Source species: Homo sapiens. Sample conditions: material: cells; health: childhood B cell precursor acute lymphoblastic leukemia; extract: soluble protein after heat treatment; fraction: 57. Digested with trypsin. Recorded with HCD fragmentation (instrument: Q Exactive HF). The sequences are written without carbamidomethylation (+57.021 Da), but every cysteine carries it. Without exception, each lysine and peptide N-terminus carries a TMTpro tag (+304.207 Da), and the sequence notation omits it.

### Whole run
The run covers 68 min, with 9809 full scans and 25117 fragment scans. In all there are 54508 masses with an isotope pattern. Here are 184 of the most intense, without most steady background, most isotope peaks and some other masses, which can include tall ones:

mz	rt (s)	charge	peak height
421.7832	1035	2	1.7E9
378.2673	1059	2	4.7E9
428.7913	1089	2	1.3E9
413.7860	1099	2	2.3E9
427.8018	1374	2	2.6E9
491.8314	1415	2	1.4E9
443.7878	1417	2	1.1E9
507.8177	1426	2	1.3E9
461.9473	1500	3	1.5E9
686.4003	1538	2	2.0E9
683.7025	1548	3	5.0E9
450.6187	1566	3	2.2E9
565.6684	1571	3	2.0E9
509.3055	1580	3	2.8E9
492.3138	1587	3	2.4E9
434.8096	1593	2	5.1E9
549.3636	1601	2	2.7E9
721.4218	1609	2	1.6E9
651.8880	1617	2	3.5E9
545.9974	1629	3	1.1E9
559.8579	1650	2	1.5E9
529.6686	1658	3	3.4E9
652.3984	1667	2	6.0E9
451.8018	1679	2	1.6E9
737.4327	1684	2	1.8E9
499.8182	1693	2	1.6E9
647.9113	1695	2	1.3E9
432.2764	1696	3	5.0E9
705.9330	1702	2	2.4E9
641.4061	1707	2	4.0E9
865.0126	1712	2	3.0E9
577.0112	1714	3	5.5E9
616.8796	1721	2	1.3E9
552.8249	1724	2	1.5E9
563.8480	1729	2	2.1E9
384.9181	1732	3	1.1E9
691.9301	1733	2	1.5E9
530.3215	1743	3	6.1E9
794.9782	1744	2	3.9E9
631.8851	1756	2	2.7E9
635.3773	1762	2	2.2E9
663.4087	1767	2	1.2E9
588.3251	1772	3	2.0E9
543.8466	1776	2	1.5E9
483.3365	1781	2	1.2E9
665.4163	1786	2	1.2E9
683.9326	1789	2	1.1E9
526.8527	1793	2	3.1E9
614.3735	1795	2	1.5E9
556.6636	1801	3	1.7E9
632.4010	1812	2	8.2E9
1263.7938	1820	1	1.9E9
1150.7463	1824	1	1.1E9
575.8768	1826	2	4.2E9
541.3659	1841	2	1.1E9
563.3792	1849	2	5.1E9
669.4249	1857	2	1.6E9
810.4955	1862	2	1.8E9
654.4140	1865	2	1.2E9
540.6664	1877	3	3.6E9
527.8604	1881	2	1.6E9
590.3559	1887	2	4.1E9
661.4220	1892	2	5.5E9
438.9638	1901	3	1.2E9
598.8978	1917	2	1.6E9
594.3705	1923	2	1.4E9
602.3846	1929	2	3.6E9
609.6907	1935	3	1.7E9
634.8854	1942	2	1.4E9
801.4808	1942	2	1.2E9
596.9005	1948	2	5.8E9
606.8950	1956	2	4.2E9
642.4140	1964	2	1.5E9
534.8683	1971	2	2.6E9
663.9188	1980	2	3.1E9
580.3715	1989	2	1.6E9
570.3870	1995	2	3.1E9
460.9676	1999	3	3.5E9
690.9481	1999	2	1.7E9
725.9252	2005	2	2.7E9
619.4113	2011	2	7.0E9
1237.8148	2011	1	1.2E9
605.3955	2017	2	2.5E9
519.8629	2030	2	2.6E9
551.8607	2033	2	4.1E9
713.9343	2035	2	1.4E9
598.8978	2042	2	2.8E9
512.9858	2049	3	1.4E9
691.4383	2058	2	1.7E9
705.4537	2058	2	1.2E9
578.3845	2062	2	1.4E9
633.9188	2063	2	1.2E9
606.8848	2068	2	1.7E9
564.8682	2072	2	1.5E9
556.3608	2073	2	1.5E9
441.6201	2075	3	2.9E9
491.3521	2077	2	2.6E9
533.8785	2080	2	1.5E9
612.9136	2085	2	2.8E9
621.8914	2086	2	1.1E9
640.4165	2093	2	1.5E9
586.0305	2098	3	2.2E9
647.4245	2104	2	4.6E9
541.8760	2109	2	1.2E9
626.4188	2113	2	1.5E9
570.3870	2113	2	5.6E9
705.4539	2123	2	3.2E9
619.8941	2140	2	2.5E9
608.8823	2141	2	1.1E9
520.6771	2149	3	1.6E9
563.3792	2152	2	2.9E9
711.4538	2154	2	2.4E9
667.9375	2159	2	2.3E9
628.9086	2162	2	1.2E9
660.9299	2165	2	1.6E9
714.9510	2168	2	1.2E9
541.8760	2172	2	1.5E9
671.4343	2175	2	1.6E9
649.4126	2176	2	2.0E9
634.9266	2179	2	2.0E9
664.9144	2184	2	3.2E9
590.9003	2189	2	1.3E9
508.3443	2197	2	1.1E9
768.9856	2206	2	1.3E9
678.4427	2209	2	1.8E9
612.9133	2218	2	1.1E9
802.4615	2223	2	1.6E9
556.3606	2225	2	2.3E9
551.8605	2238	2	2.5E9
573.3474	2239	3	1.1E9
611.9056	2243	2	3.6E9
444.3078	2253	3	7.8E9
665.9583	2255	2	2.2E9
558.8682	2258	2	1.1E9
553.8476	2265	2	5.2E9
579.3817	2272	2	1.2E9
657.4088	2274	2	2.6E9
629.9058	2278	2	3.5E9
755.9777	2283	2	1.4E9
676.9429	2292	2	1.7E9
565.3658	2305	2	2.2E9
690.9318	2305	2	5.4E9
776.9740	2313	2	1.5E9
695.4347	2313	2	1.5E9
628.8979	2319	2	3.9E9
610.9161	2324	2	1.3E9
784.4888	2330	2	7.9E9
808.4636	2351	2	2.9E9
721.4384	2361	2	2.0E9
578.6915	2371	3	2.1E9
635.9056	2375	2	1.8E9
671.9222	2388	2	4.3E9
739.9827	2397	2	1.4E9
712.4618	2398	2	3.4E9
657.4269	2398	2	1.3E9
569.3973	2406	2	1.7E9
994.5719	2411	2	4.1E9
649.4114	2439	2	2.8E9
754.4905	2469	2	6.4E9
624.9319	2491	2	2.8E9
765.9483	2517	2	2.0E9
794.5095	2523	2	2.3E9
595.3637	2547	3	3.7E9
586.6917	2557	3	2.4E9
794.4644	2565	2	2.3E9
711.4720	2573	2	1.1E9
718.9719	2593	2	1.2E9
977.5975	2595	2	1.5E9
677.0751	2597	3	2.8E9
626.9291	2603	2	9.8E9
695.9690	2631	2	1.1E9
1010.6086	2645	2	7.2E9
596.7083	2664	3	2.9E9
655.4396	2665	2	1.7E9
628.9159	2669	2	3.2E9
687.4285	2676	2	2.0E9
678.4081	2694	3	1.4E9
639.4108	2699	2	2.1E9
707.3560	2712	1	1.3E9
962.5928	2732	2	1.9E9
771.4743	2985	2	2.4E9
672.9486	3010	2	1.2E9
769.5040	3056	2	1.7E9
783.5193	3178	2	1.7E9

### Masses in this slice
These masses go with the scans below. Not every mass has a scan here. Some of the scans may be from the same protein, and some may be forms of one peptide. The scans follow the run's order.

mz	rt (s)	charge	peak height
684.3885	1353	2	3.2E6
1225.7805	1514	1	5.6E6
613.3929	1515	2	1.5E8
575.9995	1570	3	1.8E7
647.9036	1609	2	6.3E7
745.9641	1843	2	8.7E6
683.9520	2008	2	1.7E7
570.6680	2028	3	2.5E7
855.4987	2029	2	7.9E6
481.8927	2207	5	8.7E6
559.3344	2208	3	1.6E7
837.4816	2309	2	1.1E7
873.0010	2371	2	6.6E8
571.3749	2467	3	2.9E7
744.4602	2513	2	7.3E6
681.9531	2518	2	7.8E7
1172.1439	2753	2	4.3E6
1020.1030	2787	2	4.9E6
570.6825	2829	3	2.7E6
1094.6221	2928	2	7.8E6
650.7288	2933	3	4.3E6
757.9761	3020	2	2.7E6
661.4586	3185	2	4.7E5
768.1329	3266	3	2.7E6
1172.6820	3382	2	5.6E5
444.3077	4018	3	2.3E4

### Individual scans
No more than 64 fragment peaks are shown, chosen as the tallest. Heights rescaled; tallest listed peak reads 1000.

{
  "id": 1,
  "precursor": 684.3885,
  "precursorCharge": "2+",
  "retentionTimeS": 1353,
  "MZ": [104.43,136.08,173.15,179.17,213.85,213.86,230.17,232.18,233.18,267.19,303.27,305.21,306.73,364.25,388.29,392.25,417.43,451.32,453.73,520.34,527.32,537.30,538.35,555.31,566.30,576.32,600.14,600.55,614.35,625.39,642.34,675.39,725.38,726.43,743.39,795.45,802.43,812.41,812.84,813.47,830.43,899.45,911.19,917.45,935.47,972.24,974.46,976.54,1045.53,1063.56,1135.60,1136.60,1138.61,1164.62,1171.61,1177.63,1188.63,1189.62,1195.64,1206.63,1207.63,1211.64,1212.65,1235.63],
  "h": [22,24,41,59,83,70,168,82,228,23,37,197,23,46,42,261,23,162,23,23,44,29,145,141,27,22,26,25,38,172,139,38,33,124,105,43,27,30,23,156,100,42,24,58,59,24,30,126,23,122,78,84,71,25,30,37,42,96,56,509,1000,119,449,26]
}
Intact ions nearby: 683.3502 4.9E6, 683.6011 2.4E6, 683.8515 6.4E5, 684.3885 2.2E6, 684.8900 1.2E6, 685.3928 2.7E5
Labelled peaks: 451.32: y1 +K, 538.35: y2 +S, 625.39: y3 +S, 726.43: y4 +T, 813.47: y5 +S, 976.54: y6 +Y, 392.25: b1 +S, 555.31: b2 +Y, 642.34: b3 +S, 743.39: b4 +T, 830.43: b5 +S, 917.45: b6 +S, 520.34: y2-H2O, 795.45: y5-H2O, 537.30: b2-H2O, 725.38: b4-H2O, 812.41: b5-H2O, 899.45: b6-H2O, 364.25: a1, 527.32: a2, 614.35: a3, 802.43: a5, 675.39: precursor-H2O++, 136.08: imm. Y, 305.21: tag ion
Leading candidate: SYSTSSK
Reliability: almost certain
Source protein: EKC/KEOPS complex subunit TP53RK (TP53RK, Q96S44)

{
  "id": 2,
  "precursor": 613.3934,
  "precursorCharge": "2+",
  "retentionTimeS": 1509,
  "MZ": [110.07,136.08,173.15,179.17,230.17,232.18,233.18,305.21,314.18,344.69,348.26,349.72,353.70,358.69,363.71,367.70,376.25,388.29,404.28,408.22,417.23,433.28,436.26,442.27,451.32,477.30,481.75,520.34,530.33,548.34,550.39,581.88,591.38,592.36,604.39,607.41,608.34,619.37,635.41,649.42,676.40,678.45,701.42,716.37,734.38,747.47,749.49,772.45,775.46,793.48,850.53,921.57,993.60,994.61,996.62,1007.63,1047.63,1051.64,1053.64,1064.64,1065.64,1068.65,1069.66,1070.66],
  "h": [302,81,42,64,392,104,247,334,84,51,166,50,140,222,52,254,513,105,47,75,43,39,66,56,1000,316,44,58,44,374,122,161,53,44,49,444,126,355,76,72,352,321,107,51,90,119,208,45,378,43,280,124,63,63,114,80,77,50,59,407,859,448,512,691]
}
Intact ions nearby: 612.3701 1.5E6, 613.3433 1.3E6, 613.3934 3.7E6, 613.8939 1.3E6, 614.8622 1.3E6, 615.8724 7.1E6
Labelled peaks: 451.32: y1 +K, 550.39: y2 +V, 607.41: y3 +G, 678.45: y4 +A, 749.49: y5 +A, 850.53: y6 +T, 376.25: b1 +A, 477.30: b2 +T, 548.34: b3 +A, 619.37: b4 +A, 676.40: b5 +G, 775.46: b6 +V, 530.33: b3-H2O, 348.26: a1, 520.34: a3, 591.38: a4, 747.47: a6, 604.39: precursor-H2O++, 305.21: tag ion
Leading candidate: ATAAGVK
Reliability: almost certain
Source protein: Proteasome subunit alpha type-6 (PSMA6, P60900)

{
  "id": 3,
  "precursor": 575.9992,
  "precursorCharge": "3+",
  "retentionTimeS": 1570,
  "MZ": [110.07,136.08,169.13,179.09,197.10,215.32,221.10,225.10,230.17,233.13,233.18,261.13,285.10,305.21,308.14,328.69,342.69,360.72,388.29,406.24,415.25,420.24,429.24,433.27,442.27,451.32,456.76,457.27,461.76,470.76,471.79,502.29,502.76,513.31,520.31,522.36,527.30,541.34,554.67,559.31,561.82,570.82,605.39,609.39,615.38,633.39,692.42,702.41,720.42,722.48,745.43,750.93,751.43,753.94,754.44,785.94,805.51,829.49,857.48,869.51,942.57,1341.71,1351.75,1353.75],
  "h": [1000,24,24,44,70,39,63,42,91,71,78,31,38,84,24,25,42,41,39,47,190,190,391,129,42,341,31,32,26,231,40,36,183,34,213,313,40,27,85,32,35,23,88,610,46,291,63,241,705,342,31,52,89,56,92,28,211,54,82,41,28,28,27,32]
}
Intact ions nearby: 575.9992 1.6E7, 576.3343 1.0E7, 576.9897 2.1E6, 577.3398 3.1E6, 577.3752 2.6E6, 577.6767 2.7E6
Labelled peaks: 451.32: y1 +K, 522.36: y2 +A, 609.39: y3 +S, 722.48: y4 +L, 869.51: y5 +M[+15.9949], 433.27: b1 +Q, 520.31: b2 +S, 633.39: b3 +L, 720.42: b4 +S, 857.48: b5 +H, 429.24: b5++, 502.76: b6++ +M[+15.9949], 559.31: b7++ +L, 805.51: y5-CH4SO, 942.57: y6-CH4SO, 502.29: b2-H2O, 615.38: b3-H2O, 702.41: b4-H2O, 420.24: b5-H2O++, 605.39: a3, 692.42: a4, 829.49: a5, 554.67: precursor-CH4SO+++, 197.10: int SH-CO, 225.10: int SH, 233.13: int M[+15.9949]L-CO, 261.13: int M[+15.9949]L, 285.10: int HM[+15.9949], 110.07: imm. H, 305.21: tag ion
Leading candidate: QSLSHM[+15.9949]LSAK
Reliability: almost certain
Source protein: Coatomer subunit beta (COPB1, P53618)

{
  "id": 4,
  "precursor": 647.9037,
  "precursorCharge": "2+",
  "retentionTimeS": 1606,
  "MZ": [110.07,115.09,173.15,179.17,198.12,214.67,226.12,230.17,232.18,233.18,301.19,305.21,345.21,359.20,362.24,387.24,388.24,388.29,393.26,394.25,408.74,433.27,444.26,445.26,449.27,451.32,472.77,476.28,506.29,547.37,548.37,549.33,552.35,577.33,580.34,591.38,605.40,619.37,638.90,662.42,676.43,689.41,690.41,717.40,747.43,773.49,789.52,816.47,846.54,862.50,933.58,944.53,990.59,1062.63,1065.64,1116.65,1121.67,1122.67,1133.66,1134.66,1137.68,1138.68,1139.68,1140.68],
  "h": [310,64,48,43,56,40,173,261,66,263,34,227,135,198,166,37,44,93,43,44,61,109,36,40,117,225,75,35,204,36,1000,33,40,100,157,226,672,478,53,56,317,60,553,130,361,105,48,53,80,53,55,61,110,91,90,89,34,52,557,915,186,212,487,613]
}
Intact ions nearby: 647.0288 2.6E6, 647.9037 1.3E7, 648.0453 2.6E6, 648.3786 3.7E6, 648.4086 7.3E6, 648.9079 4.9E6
Labelled peaks: 451.32: y1 +K, 548.37: y2 +P, 605.40: y3 +G, 676.43: y4 +A, 789.52: y5 +L, 846.54: y6 +G, 933.58: y7 +S, 362.24: b1 +G, 449.27: b2 +S, 506.29: b3 +G, 619.37: b4 +L, 690.41: b5 +A, 747.43: b6 +G, 591.38: a4, 662.42: a5, 638.90: precursor-H2O++, 226.12: int AGP, 305.21: tag ion
Leading candidate: GSGLAGPK
Reliability: almost certain
Source protein: Actin-binding protein WASF2 (WASF2, Q9Y6W5)

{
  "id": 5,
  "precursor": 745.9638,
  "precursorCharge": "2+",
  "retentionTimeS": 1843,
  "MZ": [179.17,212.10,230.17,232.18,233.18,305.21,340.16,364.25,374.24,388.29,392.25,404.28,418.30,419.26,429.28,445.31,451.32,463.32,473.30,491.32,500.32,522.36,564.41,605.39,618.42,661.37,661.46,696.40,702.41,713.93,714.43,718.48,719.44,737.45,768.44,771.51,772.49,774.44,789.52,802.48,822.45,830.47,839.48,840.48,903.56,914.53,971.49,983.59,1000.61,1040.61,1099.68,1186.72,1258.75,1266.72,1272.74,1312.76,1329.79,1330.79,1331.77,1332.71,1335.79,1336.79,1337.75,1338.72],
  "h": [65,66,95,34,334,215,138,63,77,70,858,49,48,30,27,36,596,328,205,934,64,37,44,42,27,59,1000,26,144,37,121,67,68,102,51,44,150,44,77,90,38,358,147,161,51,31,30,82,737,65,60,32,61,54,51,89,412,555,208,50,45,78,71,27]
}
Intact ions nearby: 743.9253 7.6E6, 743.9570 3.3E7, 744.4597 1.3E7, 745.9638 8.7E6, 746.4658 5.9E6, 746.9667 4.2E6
Labelled peaks: 451.32: y1 +K, 564.41: y2 +L, 661.46: y3 +P, 789.52: y4 +Q, 903.56: y5 +N, 1000.61: y6 +P, 1099.68: y7 +V, 392.25: b1 +S, 491.32: b2 +V, 702.41: b4 +PN, 830.47: b5 +Q, 1040.61: b7 +PL, 771.51: y4-H2O, 772.49: y4-NH3, 983.59: y6-NH3, 473.30: b2-H2O, 364.25: a1, 463.32: a2, 802.48: a5, 737.45: precursor-NH3++, 212.10: int PN, 340.16: int PNQ, 305.21: tag ion
Leading candidate: SVPNQPLK
Reliability: almost certain
Source protein: Probable ATP-dependent RNA helicase DDX20 (DDX20, Q9UHI6)

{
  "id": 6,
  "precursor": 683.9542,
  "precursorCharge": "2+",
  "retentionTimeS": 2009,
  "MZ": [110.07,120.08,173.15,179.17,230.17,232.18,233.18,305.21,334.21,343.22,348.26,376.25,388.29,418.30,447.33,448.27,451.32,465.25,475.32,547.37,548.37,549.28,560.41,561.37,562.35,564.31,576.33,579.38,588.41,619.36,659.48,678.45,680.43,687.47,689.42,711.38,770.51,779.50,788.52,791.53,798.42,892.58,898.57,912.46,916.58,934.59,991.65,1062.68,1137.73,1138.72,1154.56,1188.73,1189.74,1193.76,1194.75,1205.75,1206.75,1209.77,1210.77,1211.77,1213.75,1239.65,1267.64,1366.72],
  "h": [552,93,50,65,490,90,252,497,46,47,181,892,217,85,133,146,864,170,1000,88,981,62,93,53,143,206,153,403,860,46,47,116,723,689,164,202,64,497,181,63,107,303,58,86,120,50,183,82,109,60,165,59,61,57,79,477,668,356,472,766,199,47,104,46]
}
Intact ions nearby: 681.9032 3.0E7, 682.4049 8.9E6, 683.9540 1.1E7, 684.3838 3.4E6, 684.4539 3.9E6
Labelled peaks: 451.32: y1 +K, 579.38: y2 +Q, 680.43: y3 +T, 779.50: y4 +V, 892.58: y5 +I, 991.65: y6 +V, 376.25: b1 +A, 475.32: b2 +V, 588.41: b3 +I, 687.47: b4 +V, 788.52: b5 +T, 916.58: b6 +Q, 561.37: y2-H2O, 562.35: y2-NH3, 770.51: b5-H2O, 898.57: b6-H2O, 348.26: a1, 447.33: a2, 560.41: a3, 659.48: a4, 305.21: tag ion
Leading candidate: AVIVTQK
Reliability: almost certain
Source protein: Proteasome subunit alpha type-6 (PSMA6, P60900)

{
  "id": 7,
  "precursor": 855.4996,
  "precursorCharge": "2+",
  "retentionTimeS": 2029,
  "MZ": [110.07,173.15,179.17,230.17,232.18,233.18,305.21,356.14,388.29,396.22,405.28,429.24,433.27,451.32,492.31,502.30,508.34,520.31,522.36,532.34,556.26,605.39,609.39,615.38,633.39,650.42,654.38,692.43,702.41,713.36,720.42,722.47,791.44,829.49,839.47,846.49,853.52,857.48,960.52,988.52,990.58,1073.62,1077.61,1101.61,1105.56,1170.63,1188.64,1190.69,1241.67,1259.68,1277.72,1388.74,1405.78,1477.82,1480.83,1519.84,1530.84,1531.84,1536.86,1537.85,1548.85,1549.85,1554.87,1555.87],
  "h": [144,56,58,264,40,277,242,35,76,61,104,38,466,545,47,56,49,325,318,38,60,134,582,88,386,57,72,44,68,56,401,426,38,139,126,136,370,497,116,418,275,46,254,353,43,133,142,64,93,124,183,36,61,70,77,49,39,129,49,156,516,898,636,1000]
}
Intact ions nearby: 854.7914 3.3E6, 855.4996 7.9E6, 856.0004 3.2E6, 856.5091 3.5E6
Against scan 3, this peptide measures about 15.99 Da lighter. Shared peaks include scan 3's b3, b4, b5, b5++, y1, y2, y3 and y4. Shifted by that mass: that scan's y5 to 853.52.
Labelled peaks: 451.32: y1 +K, 522.36: y2 +A, 609.39: y3 +S, 722.47: y4 +L, 853.52: y5 +M, 990.58: y6 +H, 1077.61: y7 +S, 1190.69: y8 +L, 1277.72: y9 +S, 433.27: b1 +Q, 520.31: b2 +S, 633.39: b3 +L, 720.42: b4 +S, 857.48: b5 +H, 429.24: b5++, 988.52: b6 +M, 1101.61: b7 +L, 1188.64: b8 +S, 1259.68: b9 +A, 502.30: b2-H2O, 615.38: b3-H2O, 702.41: b4-H2O, 839.47: b5-H2O, 1170.63: b8-H2O, 1241.67: b9-H2O, 405.28: a1, 492.31: a2, 605.39: a3, 692.43: a4, 829.49: a5, 960.52: a6, 1073.62: a7, 846.49: precursor-H2O++, 356.14: int SHM, 110.07: imm. H, 305.21: tag ion
Leading candidate: QSLSHMLSAK
Reliability: almost certain
Source protein: Coatomer subunit beta (COPB1, P53618)

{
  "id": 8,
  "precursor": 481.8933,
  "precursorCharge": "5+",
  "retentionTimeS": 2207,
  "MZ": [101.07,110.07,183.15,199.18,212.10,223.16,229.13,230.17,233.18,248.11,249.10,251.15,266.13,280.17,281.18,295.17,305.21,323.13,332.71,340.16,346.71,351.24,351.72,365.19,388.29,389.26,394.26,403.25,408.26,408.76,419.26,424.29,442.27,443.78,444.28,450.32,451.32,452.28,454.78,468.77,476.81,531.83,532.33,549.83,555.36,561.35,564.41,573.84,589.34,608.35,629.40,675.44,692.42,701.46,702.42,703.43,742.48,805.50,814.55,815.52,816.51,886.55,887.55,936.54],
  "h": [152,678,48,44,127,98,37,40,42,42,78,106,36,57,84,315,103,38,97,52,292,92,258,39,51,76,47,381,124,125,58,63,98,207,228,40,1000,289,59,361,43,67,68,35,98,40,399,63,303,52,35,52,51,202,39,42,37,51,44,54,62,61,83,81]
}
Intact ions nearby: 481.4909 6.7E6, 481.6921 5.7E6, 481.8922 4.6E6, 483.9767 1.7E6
Labelled peaks: 451.32: y1 +K, 564.41: y2 +I, 701.46: y3 +H, 351.24: y3++, 814.55: y4 +I, 452.28: b1 +F, 589.34: b2 +H, 295.17: b2++, 351.72: b3++ +L, 815.52: b4 +I, 408.26: b4++, 886.55: b5 +A, 443.78: b5++, 424.29: a1, 561.35: a2, 212.10: int PN, 223.16: int HL-CO, 251.15: int HL, 266.13: int QH, 340.16: int PNQ, 365.19: int VQH, 101.07: imm. Q, 110.07: imm. H, 305.21: tag ion, 408.76: b4++ 13C, 444.28: b5++ 13C, 887.55: b5 13C
Leading candidate: FHLIAPNQVQHIHIK via the M+2 peak
Reliability: almost certain
Source protein: AP-4 complex subunit epsilon-1 (AP4E1, Q9UPM8)

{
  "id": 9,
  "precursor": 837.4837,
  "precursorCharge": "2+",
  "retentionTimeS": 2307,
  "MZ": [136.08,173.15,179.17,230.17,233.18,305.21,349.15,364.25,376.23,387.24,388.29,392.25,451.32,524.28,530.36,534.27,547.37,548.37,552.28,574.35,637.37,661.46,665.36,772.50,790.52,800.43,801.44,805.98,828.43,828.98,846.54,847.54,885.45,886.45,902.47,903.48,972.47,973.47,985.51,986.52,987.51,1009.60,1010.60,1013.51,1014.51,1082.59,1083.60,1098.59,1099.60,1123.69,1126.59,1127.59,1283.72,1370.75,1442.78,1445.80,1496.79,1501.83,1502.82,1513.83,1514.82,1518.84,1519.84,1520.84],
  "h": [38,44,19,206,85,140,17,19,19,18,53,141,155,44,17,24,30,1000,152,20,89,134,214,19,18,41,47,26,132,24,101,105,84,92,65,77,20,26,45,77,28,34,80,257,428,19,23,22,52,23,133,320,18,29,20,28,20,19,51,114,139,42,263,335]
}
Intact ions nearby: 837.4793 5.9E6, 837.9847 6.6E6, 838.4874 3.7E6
Labelled peaks: 451.32: y1 +K, 548.37: y2 +P, 661.46: y3 +L, 846.54: y5 +GQ, 1009.60: y6 +Y, 392.25: b1 +S, 552.28: b2 +C, 665.36: b3 +L, 828.43: b4 +Y, 885.45: b5 +G, 1013.51: b6 +Q, 1126.59: b7 +L, 530.36: y2-H2O, 772.50: y4-NH3, 534.27: b2-H2O, 364.25: a1, 524.28: a2, 637.37: a3, 800.43: a4, 985.51: a6, 1098.59: a7, 349.15: int YGQ, 136.08: imm. Y, 305.21: tag ion, 847.54: y5 13C, 886.45: b5 13C
Leading candidate: SCLYGQLPK
Reliability: almost certain
Source protein: Glutathione S-transferase P (GSTP1, P09211)

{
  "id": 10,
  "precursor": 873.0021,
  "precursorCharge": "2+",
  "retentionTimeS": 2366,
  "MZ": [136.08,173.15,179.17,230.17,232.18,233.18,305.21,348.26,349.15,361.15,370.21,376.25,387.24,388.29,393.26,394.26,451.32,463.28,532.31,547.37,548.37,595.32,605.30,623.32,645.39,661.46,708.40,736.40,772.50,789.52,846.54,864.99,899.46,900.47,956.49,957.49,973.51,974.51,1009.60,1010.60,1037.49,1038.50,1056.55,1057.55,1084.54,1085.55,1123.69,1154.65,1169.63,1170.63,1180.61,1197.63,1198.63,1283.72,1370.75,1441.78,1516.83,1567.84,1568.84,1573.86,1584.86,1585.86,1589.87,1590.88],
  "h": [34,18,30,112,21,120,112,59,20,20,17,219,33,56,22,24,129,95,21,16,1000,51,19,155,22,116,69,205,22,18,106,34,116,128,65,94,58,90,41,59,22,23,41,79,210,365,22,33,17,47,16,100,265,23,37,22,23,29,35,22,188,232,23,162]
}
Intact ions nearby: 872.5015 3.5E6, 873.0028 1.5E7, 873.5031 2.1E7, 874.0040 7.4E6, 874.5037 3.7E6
Relative to scan 9, this peptide measures about 71.04 Da heavier. Recurring here: that scan's y1, y2, y3, y5 and y6. Shifted by that mass: scan 9's b1 to 463.28 (b2 here), b2 to 623.32 (b3 here), b3 to 736.40 (b4 here), b4 to 899.46 (b5 here), b5 to 956.49 (b6 here).
Labelled peaks: 451.32: y1 +K, 548.37: y2 +P, 661.46: y3 +L, 789.52: y4 +Q, 846.54: y5 +G, 1009.60: y6 +Y, 376.25: b1 +A, 463.28: b2 +S, 623.32: b3 +C, 736.40: b4 +L, 899.46: b5 +Y, 956.49: b6 +G, 1084.54: b7 +Q, 1197.63: b8 +L, 772.50: y4-NH3, 605.30: b3-H2O, 348.26: a1, 595.32: a3, 708.40: a4, 1056.55: a7, 1169.63: a8, 349.15: int YGQ, 361.15: int SCL, 136.08: imm. Y, 305.21: tag ion, 900.47: b5 13C
Leading candidate: ASCLYGQLPK
Reliability: almost certain
Source protein: Glutathione S-transferase P (GSTP1, P09211)

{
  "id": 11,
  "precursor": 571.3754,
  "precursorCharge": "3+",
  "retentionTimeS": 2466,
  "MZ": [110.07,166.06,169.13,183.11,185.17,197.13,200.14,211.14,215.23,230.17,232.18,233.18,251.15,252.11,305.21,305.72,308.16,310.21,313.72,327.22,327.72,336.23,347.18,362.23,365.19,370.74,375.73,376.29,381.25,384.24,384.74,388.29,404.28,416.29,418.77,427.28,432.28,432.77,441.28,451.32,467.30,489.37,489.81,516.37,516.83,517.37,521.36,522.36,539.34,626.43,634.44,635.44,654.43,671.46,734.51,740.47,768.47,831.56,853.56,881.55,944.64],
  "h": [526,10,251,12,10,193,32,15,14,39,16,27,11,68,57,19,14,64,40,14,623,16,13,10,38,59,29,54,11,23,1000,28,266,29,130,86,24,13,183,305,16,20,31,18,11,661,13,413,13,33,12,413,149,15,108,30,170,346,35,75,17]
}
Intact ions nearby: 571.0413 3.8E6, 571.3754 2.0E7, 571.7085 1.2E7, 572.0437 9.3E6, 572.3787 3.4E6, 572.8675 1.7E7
Labelled peaks: 451.32: y1 +K, 522.36: y2 +A, 635.44: y3 +L, 734.51: y4 +V, 831.56: y5 +P, 416.29: y5++, 944.64: y6 +L, 404.28: b1 +V, 517.37: b2 +I, 654.43: b3 +H, 327.72: b3++, 768.47: b4 +N, 384.74: b4++, 881.55: b5 +L, 441.28: b5++, 489.81: b6++ +P, 539.34: b7++ +V, 375.73: b4-H2O++, 432.28: b5-H2O++, 432.77: b5-NH3++, 376.29: a1, 489.37: a2, 626.43: a3, 740.47: a4, 853.56: a5, 169.13: int PV-CO, 197.13: int PV, 211.14: int LP, 251.15: int IH, 252.11: int HN, 310.21: int LPV, 365.19: int IHN, 381.25: int PVLA, 110.07: imm. H, 305.21: tag ion
Leading candidate: VIHNLPVLAK
Reliability: almost certain
Source protein: Selenide, water dikinase 1 (SEPHS1, P49903)

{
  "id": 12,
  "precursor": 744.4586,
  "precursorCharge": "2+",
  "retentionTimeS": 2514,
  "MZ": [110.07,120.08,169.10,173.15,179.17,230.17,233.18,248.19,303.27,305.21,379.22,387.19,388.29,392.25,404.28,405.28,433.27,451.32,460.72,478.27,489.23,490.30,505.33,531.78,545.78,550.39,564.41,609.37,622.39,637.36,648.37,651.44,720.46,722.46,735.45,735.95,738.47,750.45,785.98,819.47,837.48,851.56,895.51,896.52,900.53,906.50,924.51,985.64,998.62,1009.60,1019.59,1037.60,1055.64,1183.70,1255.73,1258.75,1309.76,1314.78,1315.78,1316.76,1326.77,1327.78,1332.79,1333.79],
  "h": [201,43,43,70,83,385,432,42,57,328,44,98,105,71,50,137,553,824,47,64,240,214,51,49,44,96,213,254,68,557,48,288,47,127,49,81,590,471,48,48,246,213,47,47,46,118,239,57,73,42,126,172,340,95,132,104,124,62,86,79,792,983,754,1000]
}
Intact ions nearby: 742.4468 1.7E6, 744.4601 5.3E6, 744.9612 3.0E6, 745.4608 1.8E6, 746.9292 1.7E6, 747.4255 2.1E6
Labelled peaks: 451.32: y1 +K, 564.41: y2 +L, 651.44: y3 +S, 738.47: y4 +S, 851.56: y5 +I, 998.62: y6 +F, 1055.64: y7 +G, 433.27: b1 +Q, 490.30: b2 +G, 637.36: b3 +F, 750.45: b4 +I, 837.48: b5 +S, 924.51: b6 +S, 1037.60: b7 +L, 720.46: y4-H2O, 819.47: b5-H2O, 906.50: b6-H2O, 1019.59: b7-H2O, 405.28: a1, 609.37: a3, 722.46: a4, 896.52: a6, 1009.60: a7, 735.45: precursor-H2O++, 735.95: precursor-NH3++, 120.08: imm. F, 305.21: tag ion
Leading candidate: QGFISSLK
Reliability: almost certain
Source protein: SEC23-interacting protein (SEC23IP, Q9Y6Y8)

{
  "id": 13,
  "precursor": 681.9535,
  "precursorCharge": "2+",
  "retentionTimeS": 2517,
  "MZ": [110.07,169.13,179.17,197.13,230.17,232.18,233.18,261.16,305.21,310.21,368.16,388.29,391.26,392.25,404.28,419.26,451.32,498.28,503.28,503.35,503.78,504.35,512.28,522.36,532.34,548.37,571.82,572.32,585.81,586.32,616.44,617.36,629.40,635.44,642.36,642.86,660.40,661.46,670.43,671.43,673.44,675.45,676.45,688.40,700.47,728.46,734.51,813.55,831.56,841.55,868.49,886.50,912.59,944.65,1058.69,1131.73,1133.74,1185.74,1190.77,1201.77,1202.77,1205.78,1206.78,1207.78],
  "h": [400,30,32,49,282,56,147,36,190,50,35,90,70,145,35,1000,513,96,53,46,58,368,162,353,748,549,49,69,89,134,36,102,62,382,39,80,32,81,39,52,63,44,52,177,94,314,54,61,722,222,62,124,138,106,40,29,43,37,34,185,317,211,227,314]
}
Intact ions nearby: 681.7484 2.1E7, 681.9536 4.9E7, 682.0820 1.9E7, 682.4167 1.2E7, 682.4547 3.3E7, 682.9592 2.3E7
Against scan 11, this peptide measures about 349.21 Da lighter. Shared peaks include scan 11's y1, y2, y3, y4, y5 and y6. Moved by the same mass: scan 11's b4 to 419.26 (b1 here), b5 to 532.34 (b2 here).
Labelled peaks: 451.32: y1 +K, 522.36: y2 +A, 635.44: y3 +L, 734.51: y4 +V, 831.56: y5 +P, 944.65: y6 +L, 419.26: b1 +N, 532.34: b2 +L, 629.40: b3 +P, 728.46: b4 +V, 841.55: b5 +L, 912.59: b6 +A, 391.26: a1, 504.35: a2, 700.47: a4, 813.55: a5, 673.44: precursor-NH3++, 169.13: int PV-CO, 197.13: int PV, 310.21: int LPV, 305.21: tag ion
Leading candidate: NLPVLAK
Reliability: almost certain
Source protein: Selenide, water dikinase 1 (SEPHS1, P49903)

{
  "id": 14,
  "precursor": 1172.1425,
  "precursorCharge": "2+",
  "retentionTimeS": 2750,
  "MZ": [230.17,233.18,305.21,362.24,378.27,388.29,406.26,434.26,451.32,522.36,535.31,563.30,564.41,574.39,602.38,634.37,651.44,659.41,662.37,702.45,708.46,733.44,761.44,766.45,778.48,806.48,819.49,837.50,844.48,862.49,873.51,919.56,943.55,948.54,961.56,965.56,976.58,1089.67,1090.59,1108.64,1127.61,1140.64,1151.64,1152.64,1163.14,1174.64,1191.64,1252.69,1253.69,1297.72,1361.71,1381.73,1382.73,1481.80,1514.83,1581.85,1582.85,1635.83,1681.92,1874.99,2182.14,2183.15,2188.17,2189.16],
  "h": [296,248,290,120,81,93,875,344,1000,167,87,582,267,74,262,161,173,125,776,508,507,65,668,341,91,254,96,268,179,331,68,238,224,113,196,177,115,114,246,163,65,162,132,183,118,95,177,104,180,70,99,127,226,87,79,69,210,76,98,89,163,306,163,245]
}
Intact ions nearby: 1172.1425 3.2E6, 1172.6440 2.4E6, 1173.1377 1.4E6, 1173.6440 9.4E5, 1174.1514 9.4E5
Labelled peaks: 451.32: y1 +K, 564.41: y2 +L, 651.44: y3 +S, 708.46: y4 +G, 837.50: y5 +E, 965.56: y6 +Q, 1151.64: y7 +W, 1252.69: y8 +T, 1381.73: y9 +E, 1581.85: y11 +TV, 434.26: b1 +E, 563.30: b2 +E, 662.37: b3 +V, 761.44: b4 +V, 862.49: b5 +T, 961.56: b6 +V, 1090.59: b7 +E, 1191.64: b8 +T, 819.49: y5-H2O, 948.54: y6-NH3, 844.48: b5-H2O, 943.55: b6-H2O, 406.26: a1, 535.31: a2, 634.37: a3, 733.44: a4, 1163.14: precursor-NH3++, 305.21: tag ion, 1152.64: y7 13C, 1253.69: y8 13C, 1382.73: y9 13C, 1582.85: y11 13C
Leading candidate: EEVVTVETWQEGSLK via the M+1 peak
Reliability: highly likely
Source protein: Glutathione S-transferase P (GSTP1, P09211)

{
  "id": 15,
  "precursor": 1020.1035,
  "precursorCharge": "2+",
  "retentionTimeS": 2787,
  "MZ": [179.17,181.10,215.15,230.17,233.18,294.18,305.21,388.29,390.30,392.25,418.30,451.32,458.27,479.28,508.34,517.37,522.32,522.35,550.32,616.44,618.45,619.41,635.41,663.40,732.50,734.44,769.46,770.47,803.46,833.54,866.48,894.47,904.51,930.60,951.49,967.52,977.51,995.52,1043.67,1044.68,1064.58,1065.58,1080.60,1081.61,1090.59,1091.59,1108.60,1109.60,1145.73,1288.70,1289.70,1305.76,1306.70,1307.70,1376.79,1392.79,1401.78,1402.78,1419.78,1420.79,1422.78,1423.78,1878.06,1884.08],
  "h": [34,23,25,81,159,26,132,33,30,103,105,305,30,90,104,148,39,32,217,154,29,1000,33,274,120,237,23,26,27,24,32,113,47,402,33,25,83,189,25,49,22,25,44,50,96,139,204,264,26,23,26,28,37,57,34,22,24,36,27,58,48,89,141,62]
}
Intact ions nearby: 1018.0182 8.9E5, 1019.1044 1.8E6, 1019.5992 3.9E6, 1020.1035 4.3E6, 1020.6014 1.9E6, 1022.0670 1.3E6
Labelled peaks: 451.32: y1 +K, 522.35: y2 +A, 619.41: y3 +P, 732.50: y4 +L, 833.54: y5 +T, 930.60: y6 +P, 1043.67: y7 +L, 392.25: b1 +S, 479.28: b2 +S, 550.32: b3 +A, 663.40: b4 +L, 734.44: b5 +A, 894.47: b6 +C, 995.52: b7 +T, 1108.60: b8 +L, 1306.70: b10 +PT, 1419.78: b11 +L, 977.51: b7-H2O, 1090.59: b8-H2O, 1288.70: b10-H2O, 1401.78: b11-H2O, 522.32: a3, 635.41: a4, 866.48: a6, 967.52: a7, 1080.60: a8, 305.21: tag ion, 1044.68: y7 13C, 1081.61: a8 13C, 1091.59: b8-H2O 13C, 1109.60: b8 13C, 1289.70: b10-H2O 13C, 1307.70: b10 13C, 1402.78: b11-H2O 13C, 1420.79: b11 13C
Leading candidate: SSALACTLPTLPAK via the M+1 peak
Reliability: almost certain
Source protein: Neutrophil cytosol factor 4 (NCF4, Q15080)

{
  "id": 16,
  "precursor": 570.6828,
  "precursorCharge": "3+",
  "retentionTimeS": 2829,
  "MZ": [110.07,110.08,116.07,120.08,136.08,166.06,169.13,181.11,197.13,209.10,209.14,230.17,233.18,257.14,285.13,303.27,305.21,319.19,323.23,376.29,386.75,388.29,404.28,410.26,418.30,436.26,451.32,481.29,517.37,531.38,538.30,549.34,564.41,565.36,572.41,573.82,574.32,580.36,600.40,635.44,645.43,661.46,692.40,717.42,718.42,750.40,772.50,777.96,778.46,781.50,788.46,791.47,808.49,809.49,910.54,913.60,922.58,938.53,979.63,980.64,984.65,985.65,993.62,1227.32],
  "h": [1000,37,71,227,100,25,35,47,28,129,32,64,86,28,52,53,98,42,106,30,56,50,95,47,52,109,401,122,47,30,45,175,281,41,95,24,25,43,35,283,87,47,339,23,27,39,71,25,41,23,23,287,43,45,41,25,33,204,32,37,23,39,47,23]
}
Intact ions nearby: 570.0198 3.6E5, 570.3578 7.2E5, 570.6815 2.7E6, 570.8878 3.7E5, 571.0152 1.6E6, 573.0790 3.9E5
Labelled peaks: 451.32: y1 +K, 564.41: y2 +I, 635.44: y3 +A, 772.50: y4 +H, 386.75: y4++, 436.26: b1 +M, 549.34: b2 +L, 692.40: b3 +E[+14.0157], 791.47: b4 +V, 938.53: b5 +F, 538.30: b6++ +H, 573.82: b7++ +A, 910.54: a5, 181.11: int HA-CO, 209.10: int HA, 257.14: int FH-CO, 285.13: int FH, 110.07: imm. H, 120.08: imm. F, 305.21: tag ion, 574.32: b7++ 13C
Leading candidate: MLE[+14.0157]VFHAIK
Reliability: highly likely
Source protein: Coatomer subunit beta (COPB1, P53618)

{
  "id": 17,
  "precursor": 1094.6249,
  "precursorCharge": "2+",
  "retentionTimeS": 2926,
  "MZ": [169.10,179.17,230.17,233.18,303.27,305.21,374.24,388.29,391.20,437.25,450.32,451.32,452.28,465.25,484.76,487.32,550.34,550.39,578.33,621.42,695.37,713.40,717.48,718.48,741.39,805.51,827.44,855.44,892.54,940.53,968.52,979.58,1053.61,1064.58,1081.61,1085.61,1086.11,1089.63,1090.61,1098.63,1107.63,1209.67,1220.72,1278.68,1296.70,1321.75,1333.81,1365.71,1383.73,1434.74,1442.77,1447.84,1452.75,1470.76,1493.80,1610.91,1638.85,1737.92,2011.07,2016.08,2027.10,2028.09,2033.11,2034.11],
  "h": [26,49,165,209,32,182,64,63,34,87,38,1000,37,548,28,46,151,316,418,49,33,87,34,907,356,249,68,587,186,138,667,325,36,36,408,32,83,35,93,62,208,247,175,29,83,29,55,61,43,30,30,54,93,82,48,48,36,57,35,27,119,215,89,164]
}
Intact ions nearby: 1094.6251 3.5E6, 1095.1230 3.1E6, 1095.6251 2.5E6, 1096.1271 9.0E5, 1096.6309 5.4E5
Labelled peaks: 451.32: y1 +K, 550.39: y2 +V, 621.42: y3 +A, 718.48: y4 +P, 805.51: y5 +S, 892.54: y6 +S, 979.58: y7 +S, 1107.63: y8 +Q, 1220.72: y9 +L, 1333.81: y10 +L, 1447.84: y11 +N, 1610.91: y12 +Y, 465.25: b1 +C, 578.33: b2 +I, 741.39: b3 +Y, 855.44: b4 +N, 968.52: b5 +L, 1081.61: b6 +L, 1209.67: b7 +Q, 1296.70: b8 +S, 1383.73: b9 +S, 1470.76: b10 +S, 1638.85: b12 +PA, 1737.92: b13 +V, 1089.63: y8-H2O, 1090.61: y8-NH3, 1064.58: b6-NH3, 1278.68: b8-H2O, 1365.71: b9-H2O, 1452.75: b10-H2O, 437.25: a1, 550.34: a2, 713.40: a3, 827.44: a4, 940.53: a5, 1053.61: a6, 1442.77: a10, 1085.61: precursor-H2O++, 1086.11: precursor-NH3++, 169.10: int PA, 391.20: int IYN, 305.21: tag ion
Leading candidate: CIYNLLQSSSPAVK
Reliability: almost certain
Source protein: Coatomer subunit beta (COPB1, P53618)

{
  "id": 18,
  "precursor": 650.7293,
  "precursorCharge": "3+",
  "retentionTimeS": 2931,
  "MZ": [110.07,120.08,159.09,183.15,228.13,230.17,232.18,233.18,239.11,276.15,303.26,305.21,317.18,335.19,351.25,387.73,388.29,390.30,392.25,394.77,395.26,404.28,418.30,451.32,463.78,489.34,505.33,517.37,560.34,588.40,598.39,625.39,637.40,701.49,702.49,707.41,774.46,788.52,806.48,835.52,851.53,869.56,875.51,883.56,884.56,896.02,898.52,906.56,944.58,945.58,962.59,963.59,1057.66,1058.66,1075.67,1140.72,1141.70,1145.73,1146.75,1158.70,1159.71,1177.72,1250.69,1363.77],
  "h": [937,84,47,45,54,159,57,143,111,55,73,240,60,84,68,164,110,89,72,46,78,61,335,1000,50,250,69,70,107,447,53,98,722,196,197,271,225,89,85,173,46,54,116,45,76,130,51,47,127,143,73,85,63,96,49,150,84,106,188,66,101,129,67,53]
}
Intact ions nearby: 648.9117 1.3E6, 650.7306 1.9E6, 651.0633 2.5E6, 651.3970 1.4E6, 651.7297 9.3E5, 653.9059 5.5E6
Labelled peaks: 451.32: y1 +K, 637.40: y2 +W, 774.46: y3 +H, 387.73: y3++, 875.51: y4 +T, 418.30: b1 +L, 489.34: b2 +A, 588.40: b3 +V, 701.49: b4 +L, 788.52: b5 +S, 962.59: b7 +SS, 1075.67: b8 +L, 944.58: b7-H2O, 1057.66: b8-H2O, 1158.70: b9-H2O, 390.30: a1, 239.11: int TH, 110.07: imm. H, 159.09: imm. W, 305.21: tag ion, 945.58: b7-H2O 13C, 963.59: b7 13C
Leading candidate: LAVLSSSLTHWK
Reliability: almost certain
Source protein: Ragulator complex protein LAMTOR1 (LAMTOR1, Q6IAA8)

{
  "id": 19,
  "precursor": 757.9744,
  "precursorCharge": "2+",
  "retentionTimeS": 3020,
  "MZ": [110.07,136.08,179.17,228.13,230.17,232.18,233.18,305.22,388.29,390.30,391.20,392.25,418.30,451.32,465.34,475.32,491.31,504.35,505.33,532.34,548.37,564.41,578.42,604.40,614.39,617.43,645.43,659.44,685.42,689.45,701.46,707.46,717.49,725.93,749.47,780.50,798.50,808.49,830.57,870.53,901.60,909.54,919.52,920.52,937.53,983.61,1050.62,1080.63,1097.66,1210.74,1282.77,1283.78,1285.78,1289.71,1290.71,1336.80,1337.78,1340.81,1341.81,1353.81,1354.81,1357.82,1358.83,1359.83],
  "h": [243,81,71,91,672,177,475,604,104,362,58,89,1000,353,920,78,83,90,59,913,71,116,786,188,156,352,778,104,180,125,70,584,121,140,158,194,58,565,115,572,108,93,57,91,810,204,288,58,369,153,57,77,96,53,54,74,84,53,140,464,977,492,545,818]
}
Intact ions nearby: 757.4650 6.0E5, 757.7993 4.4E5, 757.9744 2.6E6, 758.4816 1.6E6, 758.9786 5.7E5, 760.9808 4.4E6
Labelled peaks: nothing assigned
Leading candidate: no peptide assigned

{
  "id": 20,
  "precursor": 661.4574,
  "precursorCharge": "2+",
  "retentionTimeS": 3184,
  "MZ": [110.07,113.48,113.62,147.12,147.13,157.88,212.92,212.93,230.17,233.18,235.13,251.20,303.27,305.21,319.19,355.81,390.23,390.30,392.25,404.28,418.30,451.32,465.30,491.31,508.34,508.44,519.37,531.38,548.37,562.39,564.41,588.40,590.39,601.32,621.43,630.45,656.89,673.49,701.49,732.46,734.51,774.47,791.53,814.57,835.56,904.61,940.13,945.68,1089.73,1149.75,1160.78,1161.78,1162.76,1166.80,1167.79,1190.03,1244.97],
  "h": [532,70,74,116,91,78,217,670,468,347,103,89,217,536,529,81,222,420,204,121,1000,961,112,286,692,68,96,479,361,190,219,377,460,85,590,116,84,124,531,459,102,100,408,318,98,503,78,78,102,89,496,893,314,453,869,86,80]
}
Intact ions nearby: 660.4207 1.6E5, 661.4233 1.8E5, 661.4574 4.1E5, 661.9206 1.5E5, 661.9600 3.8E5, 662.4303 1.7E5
Labelled peaks: 451.32: y1 +K, 508.34: y2 +G, 621.43: y3 +L, 734.51: y4 +L, 791.53: y5 +G, 904.61: y6 +L, 418.30: b1 +I, 531.38: b2 +L, 588.40: b3 +G, 701.49: b4 +L, 814.57: b5 +L, 491.31: y2-NH3, 390.30: a1, 673.49: a4, 305.21: tag ion
Leading candidate: ILGLLGK
Reliability: almost certain
Source protein: AP-4 complex subunit epsilon-1 (AP4E1, Q9UPM8)

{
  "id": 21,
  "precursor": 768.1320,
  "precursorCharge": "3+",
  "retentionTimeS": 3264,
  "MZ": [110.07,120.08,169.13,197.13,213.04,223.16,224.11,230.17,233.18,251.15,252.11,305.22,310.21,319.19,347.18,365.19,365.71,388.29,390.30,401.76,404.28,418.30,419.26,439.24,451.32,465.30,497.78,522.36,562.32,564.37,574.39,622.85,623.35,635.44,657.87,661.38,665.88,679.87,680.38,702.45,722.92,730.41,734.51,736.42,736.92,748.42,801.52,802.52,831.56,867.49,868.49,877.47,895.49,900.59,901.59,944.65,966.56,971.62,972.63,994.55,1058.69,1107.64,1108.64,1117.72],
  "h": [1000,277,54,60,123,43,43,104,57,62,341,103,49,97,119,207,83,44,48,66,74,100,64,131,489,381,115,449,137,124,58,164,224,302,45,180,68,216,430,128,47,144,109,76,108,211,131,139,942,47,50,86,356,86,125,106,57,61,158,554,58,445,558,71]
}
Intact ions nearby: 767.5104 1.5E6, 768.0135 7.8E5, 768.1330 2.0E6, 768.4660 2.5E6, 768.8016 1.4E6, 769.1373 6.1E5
Against scan 11, this peptide measures about 590.27 Da heavier. The peaks in common include scan 11's y1, y2, y3, y4, y5 and y6. Moved by the same mass, divided by the ion's charge: scan 11's b1 to 994.55 (b6 here), b2 to 1107.64 (b7 here), b3++ to 622.85 (b8++ here), b4++ to 679.87 (b9++ here), b5++ to 736.42 (b10++ here).
Labelled peaks: 451.32: y1 +K, 522.36: y2 +A, 635.44: y3 +L, 734.51: y4 +V, 831.56: y5 +P, 944.65: y6 +L, 1058.69: y7 +N, 419.26: b1 +N, 562.32: b2 +E[+14.0157], 661.38: b3 +V, 748.42: b4 +S, 895.49: b5 +F, 994.55: b6 +V, 1107.64: b7 +I, 622.85: b8++ +H, 679.87: b9++ +N, 736.42: b10++ +L, 730.41: b4-H2O, 877.47: b5-H2O, 867.49: a5, 966.56: a6, 169.13: int PV-CO, 197.13: int PV, 223.16: int IH-CO, 224.11: int HN-CO, 251.15: int IH, 252.11: int HN, 310.21: int LPV, 365.19: int IHN, 110.07: imm. H, 120.08: imm. F, 305.22: tag ion, 623.35: b8++ 13C, 736.92: b10++ 13C, 868.49: a5 13C, 1108.64: b7 13C
Leading candidate: NE[+14.0157]VSFVIHNLPVLAK
Reliability: highly likely
Source protein: Selenide, water dikinase 1 (SEPHS1, P49903)

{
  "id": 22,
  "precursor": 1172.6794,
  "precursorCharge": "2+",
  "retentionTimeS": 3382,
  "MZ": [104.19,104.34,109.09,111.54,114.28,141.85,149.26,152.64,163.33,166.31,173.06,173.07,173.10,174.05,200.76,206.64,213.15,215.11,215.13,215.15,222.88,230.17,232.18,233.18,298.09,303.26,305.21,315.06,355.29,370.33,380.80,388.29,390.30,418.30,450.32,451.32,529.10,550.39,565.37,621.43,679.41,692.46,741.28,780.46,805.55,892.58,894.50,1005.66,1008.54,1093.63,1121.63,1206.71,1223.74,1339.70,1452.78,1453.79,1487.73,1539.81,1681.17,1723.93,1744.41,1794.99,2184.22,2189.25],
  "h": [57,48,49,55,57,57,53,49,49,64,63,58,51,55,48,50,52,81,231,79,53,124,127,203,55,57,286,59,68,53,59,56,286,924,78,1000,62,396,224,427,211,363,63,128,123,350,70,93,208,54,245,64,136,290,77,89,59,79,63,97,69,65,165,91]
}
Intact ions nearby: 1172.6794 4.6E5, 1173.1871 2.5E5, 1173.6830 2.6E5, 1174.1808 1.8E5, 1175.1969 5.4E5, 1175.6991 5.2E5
Labelled peaks: 451.32: y1 +K, 550.39: y2 +V, 621.43: y3 +A, 692.46: y4 +A, 805.55: y5 +L, 892.58: y6 +S, 1005.66: y7 +I, 1223.74: y8 +W[+31.9898], 418.30: b1 +I, 565.37: b2 +F, 679.41: b3 +N, 780.46: b4 +T, 894.50: b5 +N, 1008.54: b6 +N, 1121.63: b7 +L, 1339.70: b8 +W[+31.9898], 1452.78: b9 +I, 1539.81: b10 +S, 1723.93: b12 +LA, 1794.99: b13 +A, 1206.71: y8-NH3, 390.30: a1, 1093.63: a7, 305.21: tag ion, 1453.79: b9 13C
Leading candidate: IFNTNNLW[+31.9898]ISLAAVK
Reliability: highly likely
Source protein: UTP--glucose-1-phosphate uridylyltransferase (UGP2, Q16851)

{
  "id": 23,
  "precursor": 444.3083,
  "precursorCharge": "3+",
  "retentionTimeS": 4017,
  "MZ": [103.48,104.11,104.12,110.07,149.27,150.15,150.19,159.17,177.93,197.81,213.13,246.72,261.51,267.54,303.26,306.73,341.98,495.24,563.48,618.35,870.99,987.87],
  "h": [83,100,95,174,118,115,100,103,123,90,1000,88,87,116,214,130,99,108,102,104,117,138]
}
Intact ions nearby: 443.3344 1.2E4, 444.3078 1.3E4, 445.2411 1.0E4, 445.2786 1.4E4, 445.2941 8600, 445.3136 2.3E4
Labelled peaks: nothing assigned
Leading candidate: no reliable match

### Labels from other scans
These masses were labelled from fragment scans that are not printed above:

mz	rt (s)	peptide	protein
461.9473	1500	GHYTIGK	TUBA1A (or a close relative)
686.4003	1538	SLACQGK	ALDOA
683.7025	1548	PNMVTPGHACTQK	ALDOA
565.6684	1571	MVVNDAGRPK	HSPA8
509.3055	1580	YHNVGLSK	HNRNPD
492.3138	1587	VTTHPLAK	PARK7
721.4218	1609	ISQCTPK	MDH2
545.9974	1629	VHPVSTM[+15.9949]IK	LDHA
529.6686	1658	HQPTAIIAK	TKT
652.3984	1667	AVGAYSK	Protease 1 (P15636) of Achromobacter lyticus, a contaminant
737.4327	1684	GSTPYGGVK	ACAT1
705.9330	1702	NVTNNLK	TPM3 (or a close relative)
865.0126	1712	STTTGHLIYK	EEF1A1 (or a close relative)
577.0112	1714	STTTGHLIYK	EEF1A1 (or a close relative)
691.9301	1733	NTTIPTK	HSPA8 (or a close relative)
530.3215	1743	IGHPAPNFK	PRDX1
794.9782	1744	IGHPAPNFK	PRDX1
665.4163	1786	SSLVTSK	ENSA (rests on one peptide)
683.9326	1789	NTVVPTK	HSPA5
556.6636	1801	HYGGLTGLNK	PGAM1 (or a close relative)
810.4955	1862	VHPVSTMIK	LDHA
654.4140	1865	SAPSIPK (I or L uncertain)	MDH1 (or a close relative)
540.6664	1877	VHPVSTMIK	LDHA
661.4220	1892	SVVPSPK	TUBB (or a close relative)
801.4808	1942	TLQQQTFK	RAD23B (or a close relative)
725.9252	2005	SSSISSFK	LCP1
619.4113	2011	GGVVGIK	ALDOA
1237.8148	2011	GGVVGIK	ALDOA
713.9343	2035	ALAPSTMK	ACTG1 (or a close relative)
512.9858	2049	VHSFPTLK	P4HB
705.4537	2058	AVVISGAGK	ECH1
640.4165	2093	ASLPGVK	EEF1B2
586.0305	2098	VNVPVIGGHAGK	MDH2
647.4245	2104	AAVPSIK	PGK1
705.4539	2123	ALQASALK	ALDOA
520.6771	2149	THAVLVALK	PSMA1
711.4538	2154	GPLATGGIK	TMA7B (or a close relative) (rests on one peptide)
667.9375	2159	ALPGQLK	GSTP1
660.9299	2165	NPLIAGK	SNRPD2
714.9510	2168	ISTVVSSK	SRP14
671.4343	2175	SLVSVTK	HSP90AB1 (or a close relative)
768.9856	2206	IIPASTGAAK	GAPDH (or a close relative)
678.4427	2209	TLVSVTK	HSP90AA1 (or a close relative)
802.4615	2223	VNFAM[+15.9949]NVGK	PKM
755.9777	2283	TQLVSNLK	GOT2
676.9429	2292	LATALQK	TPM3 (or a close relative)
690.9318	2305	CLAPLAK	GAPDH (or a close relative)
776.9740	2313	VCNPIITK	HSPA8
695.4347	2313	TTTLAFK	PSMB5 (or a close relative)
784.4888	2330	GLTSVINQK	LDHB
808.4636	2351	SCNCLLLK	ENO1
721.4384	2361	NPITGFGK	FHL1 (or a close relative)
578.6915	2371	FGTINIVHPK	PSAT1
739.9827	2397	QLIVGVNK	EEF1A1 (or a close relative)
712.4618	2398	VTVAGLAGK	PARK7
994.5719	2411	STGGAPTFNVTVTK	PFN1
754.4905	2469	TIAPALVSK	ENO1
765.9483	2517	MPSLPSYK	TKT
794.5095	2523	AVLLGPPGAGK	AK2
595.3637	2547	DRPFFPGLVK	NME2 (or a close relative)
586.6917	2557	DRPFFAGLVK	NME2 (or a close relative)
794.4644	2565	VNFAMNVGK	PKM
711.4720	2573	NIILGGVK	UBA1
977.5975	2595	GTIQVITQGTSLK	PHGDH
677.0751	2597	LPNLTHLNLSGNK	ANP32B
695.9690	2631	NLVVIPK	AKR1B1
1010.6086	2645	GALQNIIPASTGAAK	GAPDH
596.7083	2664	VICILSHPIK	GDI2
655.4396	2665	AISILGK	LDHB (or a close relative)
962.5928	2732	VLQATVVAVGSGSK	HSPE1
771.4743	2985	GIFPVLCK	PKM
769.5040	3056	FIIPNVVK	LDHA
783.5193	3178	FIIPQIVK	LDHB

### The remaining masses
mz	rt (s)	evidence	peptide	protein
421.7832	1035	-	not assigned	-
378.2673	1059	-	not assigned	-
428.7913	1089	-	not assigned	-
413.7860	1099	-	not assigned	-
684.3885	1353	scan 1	SYSTSSK	TP53RK
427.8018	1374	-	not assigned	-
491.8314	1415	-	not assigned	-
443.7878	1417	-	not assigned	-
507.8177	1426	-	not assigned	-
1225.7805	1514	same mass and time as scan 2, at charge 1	ATAAGVK	PSMA6
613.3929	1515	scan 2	ATAAGVK	PSMA6
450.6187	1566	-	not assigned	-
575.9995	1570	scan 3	QSLSHM[+15.9949]LSAK	COPB1
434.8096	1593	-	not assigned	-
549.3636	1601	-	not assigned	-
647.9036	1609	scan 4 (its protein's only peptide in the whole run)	GSGLAGPK	WASF2 (rests on one peptide)
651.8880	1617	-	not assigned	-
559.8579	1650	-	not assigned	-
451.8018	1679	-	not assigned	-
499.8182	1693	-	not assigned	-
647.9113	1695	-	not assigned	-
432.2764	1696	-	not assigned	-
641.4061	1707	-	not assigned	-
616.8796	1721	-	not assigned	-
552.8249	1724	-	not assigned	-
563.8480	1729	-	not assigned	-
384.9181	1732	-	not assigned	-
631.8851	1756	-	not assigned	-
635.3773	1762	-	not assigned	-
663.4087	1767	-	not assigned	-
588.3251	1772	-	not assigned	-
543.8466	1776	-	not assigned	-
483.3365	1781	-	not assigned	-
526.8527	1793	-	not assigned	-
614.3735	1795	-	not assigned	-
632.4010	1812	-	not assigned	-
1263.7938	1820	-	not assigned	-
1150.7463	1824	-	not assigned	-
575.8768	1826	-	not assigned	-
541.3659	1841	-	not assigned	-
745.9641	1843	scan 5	SVPNQPLK	DDX20
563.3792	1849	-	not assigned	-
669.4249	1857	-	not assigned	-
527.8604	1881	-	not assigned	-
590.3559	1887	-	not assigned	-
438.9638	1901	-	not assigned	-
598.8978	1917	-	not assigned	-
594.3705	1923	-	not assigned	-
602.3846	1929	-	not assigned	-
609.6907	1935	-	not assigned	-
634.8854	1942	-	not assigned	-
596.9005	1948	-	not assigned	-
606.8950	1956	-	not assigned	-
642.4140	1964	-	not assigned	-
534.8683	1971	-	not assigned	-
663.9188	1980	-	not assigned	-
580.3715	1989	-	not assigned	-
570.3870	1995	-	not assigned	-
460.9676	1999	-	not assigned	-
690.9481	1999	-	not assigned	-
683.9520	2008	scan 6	AVIVTQK	PSMA6
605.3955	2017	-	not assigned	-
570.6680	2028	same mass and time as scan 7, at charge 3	QSLSHMLSAK	COPB1
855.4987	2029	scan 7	QSLSHMLSAK	COPB1
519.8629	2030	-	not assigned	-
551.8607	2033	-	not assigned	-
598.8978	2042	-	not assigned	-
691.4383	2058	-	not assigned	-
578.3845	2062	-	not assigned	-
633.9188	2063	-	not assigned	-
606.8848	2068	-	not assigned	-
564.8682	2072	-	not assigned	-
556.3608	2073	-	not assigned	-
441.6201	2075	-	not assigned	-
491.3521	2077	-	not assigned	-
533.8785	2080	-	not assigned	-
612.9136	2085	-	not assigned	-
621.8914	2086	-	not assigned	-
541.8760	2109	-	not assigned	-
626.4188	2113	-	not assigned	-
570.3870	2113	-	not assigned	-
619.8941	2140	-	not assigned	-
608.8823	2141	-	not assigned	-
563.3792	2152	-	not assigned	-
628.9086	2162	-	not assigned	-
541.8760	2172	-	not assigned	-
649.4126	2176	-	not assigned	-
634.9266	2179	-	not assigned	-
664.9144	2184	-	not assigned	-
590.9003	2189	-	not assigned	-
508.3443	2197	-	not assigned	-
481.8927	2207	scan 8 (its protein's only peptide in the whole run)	FHLIAPNQVQHIHIK via the M+2 peak	AP4E1 (rests on one peptide)
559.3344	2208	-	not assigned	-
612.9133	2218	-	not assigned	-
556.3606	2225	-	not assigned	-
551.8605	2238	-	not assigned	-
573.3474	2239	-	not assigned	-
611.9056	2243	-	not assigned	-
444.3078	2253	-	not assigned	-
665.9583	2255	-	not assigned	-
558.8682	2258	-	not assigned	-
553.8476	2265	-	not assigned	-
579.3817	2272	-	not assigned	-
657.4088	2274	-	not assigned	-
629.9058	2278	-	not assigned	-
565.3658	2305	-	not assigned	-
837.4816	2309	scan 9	SCLYGQLPK	GSTP1
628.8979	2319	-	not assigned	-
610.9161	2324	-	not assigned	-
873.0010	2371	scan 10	ASCLYGQLPK	GSTP1
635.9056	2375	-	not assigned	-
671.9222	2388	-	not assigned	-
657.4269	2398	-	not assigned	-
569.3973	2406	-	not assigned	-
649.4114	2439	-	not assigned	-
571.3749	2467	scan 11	VIHNLPVLAK	SEPHS1
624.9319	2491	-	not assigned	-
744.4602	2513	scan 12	QGFISSLK	SEC23IP
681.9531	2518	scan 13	NLPVLAK	SEPHS1
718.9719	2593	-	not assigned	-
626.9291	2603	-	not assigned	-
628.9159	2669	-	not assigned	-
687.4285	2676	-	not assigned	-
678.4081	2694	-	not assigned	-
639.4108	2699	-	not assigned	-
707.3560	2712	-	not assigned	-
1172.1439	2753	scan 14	EEVVTVETWQEGSLK via the M+1 peak	GSTP1
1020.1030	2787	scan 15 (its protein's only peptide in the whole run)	SSALACTLPTLPAK via the M+1 peak	NCF4 (rests on one peptide)
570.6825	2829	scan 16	MLE[+14.0157]VFHAIK	COPB1
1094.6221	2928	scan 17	CIYNLLQSSSPAVK	COPB1
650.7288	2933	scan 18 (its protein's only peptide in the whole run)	LAVLSSSLTHWK	LAMTOR1 (rests on one peptide)
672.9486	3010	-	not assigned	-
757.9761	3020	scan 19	not assigned	-
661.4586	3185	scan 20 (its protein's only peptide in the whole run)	ILGLLGK	AP4E1 (rests on one peptide)
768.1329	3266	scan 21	NE[+14.0157]VSFVIHNLPVLAK	SEPHS1
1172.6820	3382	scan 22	IFNTNNLW[+31.9898]ISLAAVK	UGP2
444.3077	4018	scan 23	not assigned	-

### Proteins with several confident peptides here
- Scans 2 and 6: 2 peptides of Proteasome subunit alpha type-6 (PSMA6, P60900). These scans cover residues 48-54 and 165-171 of its 246 residues.
- Scans 3, 7, 16 and 17: 3 peptides of Coatomer subunit beta (COPB1, P53618). These scans cover residues 248-261, 442-450 and 637-646 of its 953 residues.
- Scans 8 and 20: 2 peptides of AP-4 complex subunit epsilon-1 (AP4E1, Q9UPM8). These scans cover residues 195-209 and 280-286 of its 1137 residues.
- Scans 9, 10 and 14: 3 peptides of Glutathione S-transferase P (GSTP1, P09211). These scans cover residues 31-55 of its 210 residues.
- Scans 11, 13 and 21: 3 peptides of Selenide, water dikinase 1 (SEPHS1, P49903). These scans cover residues 284-298 of its 392 residues.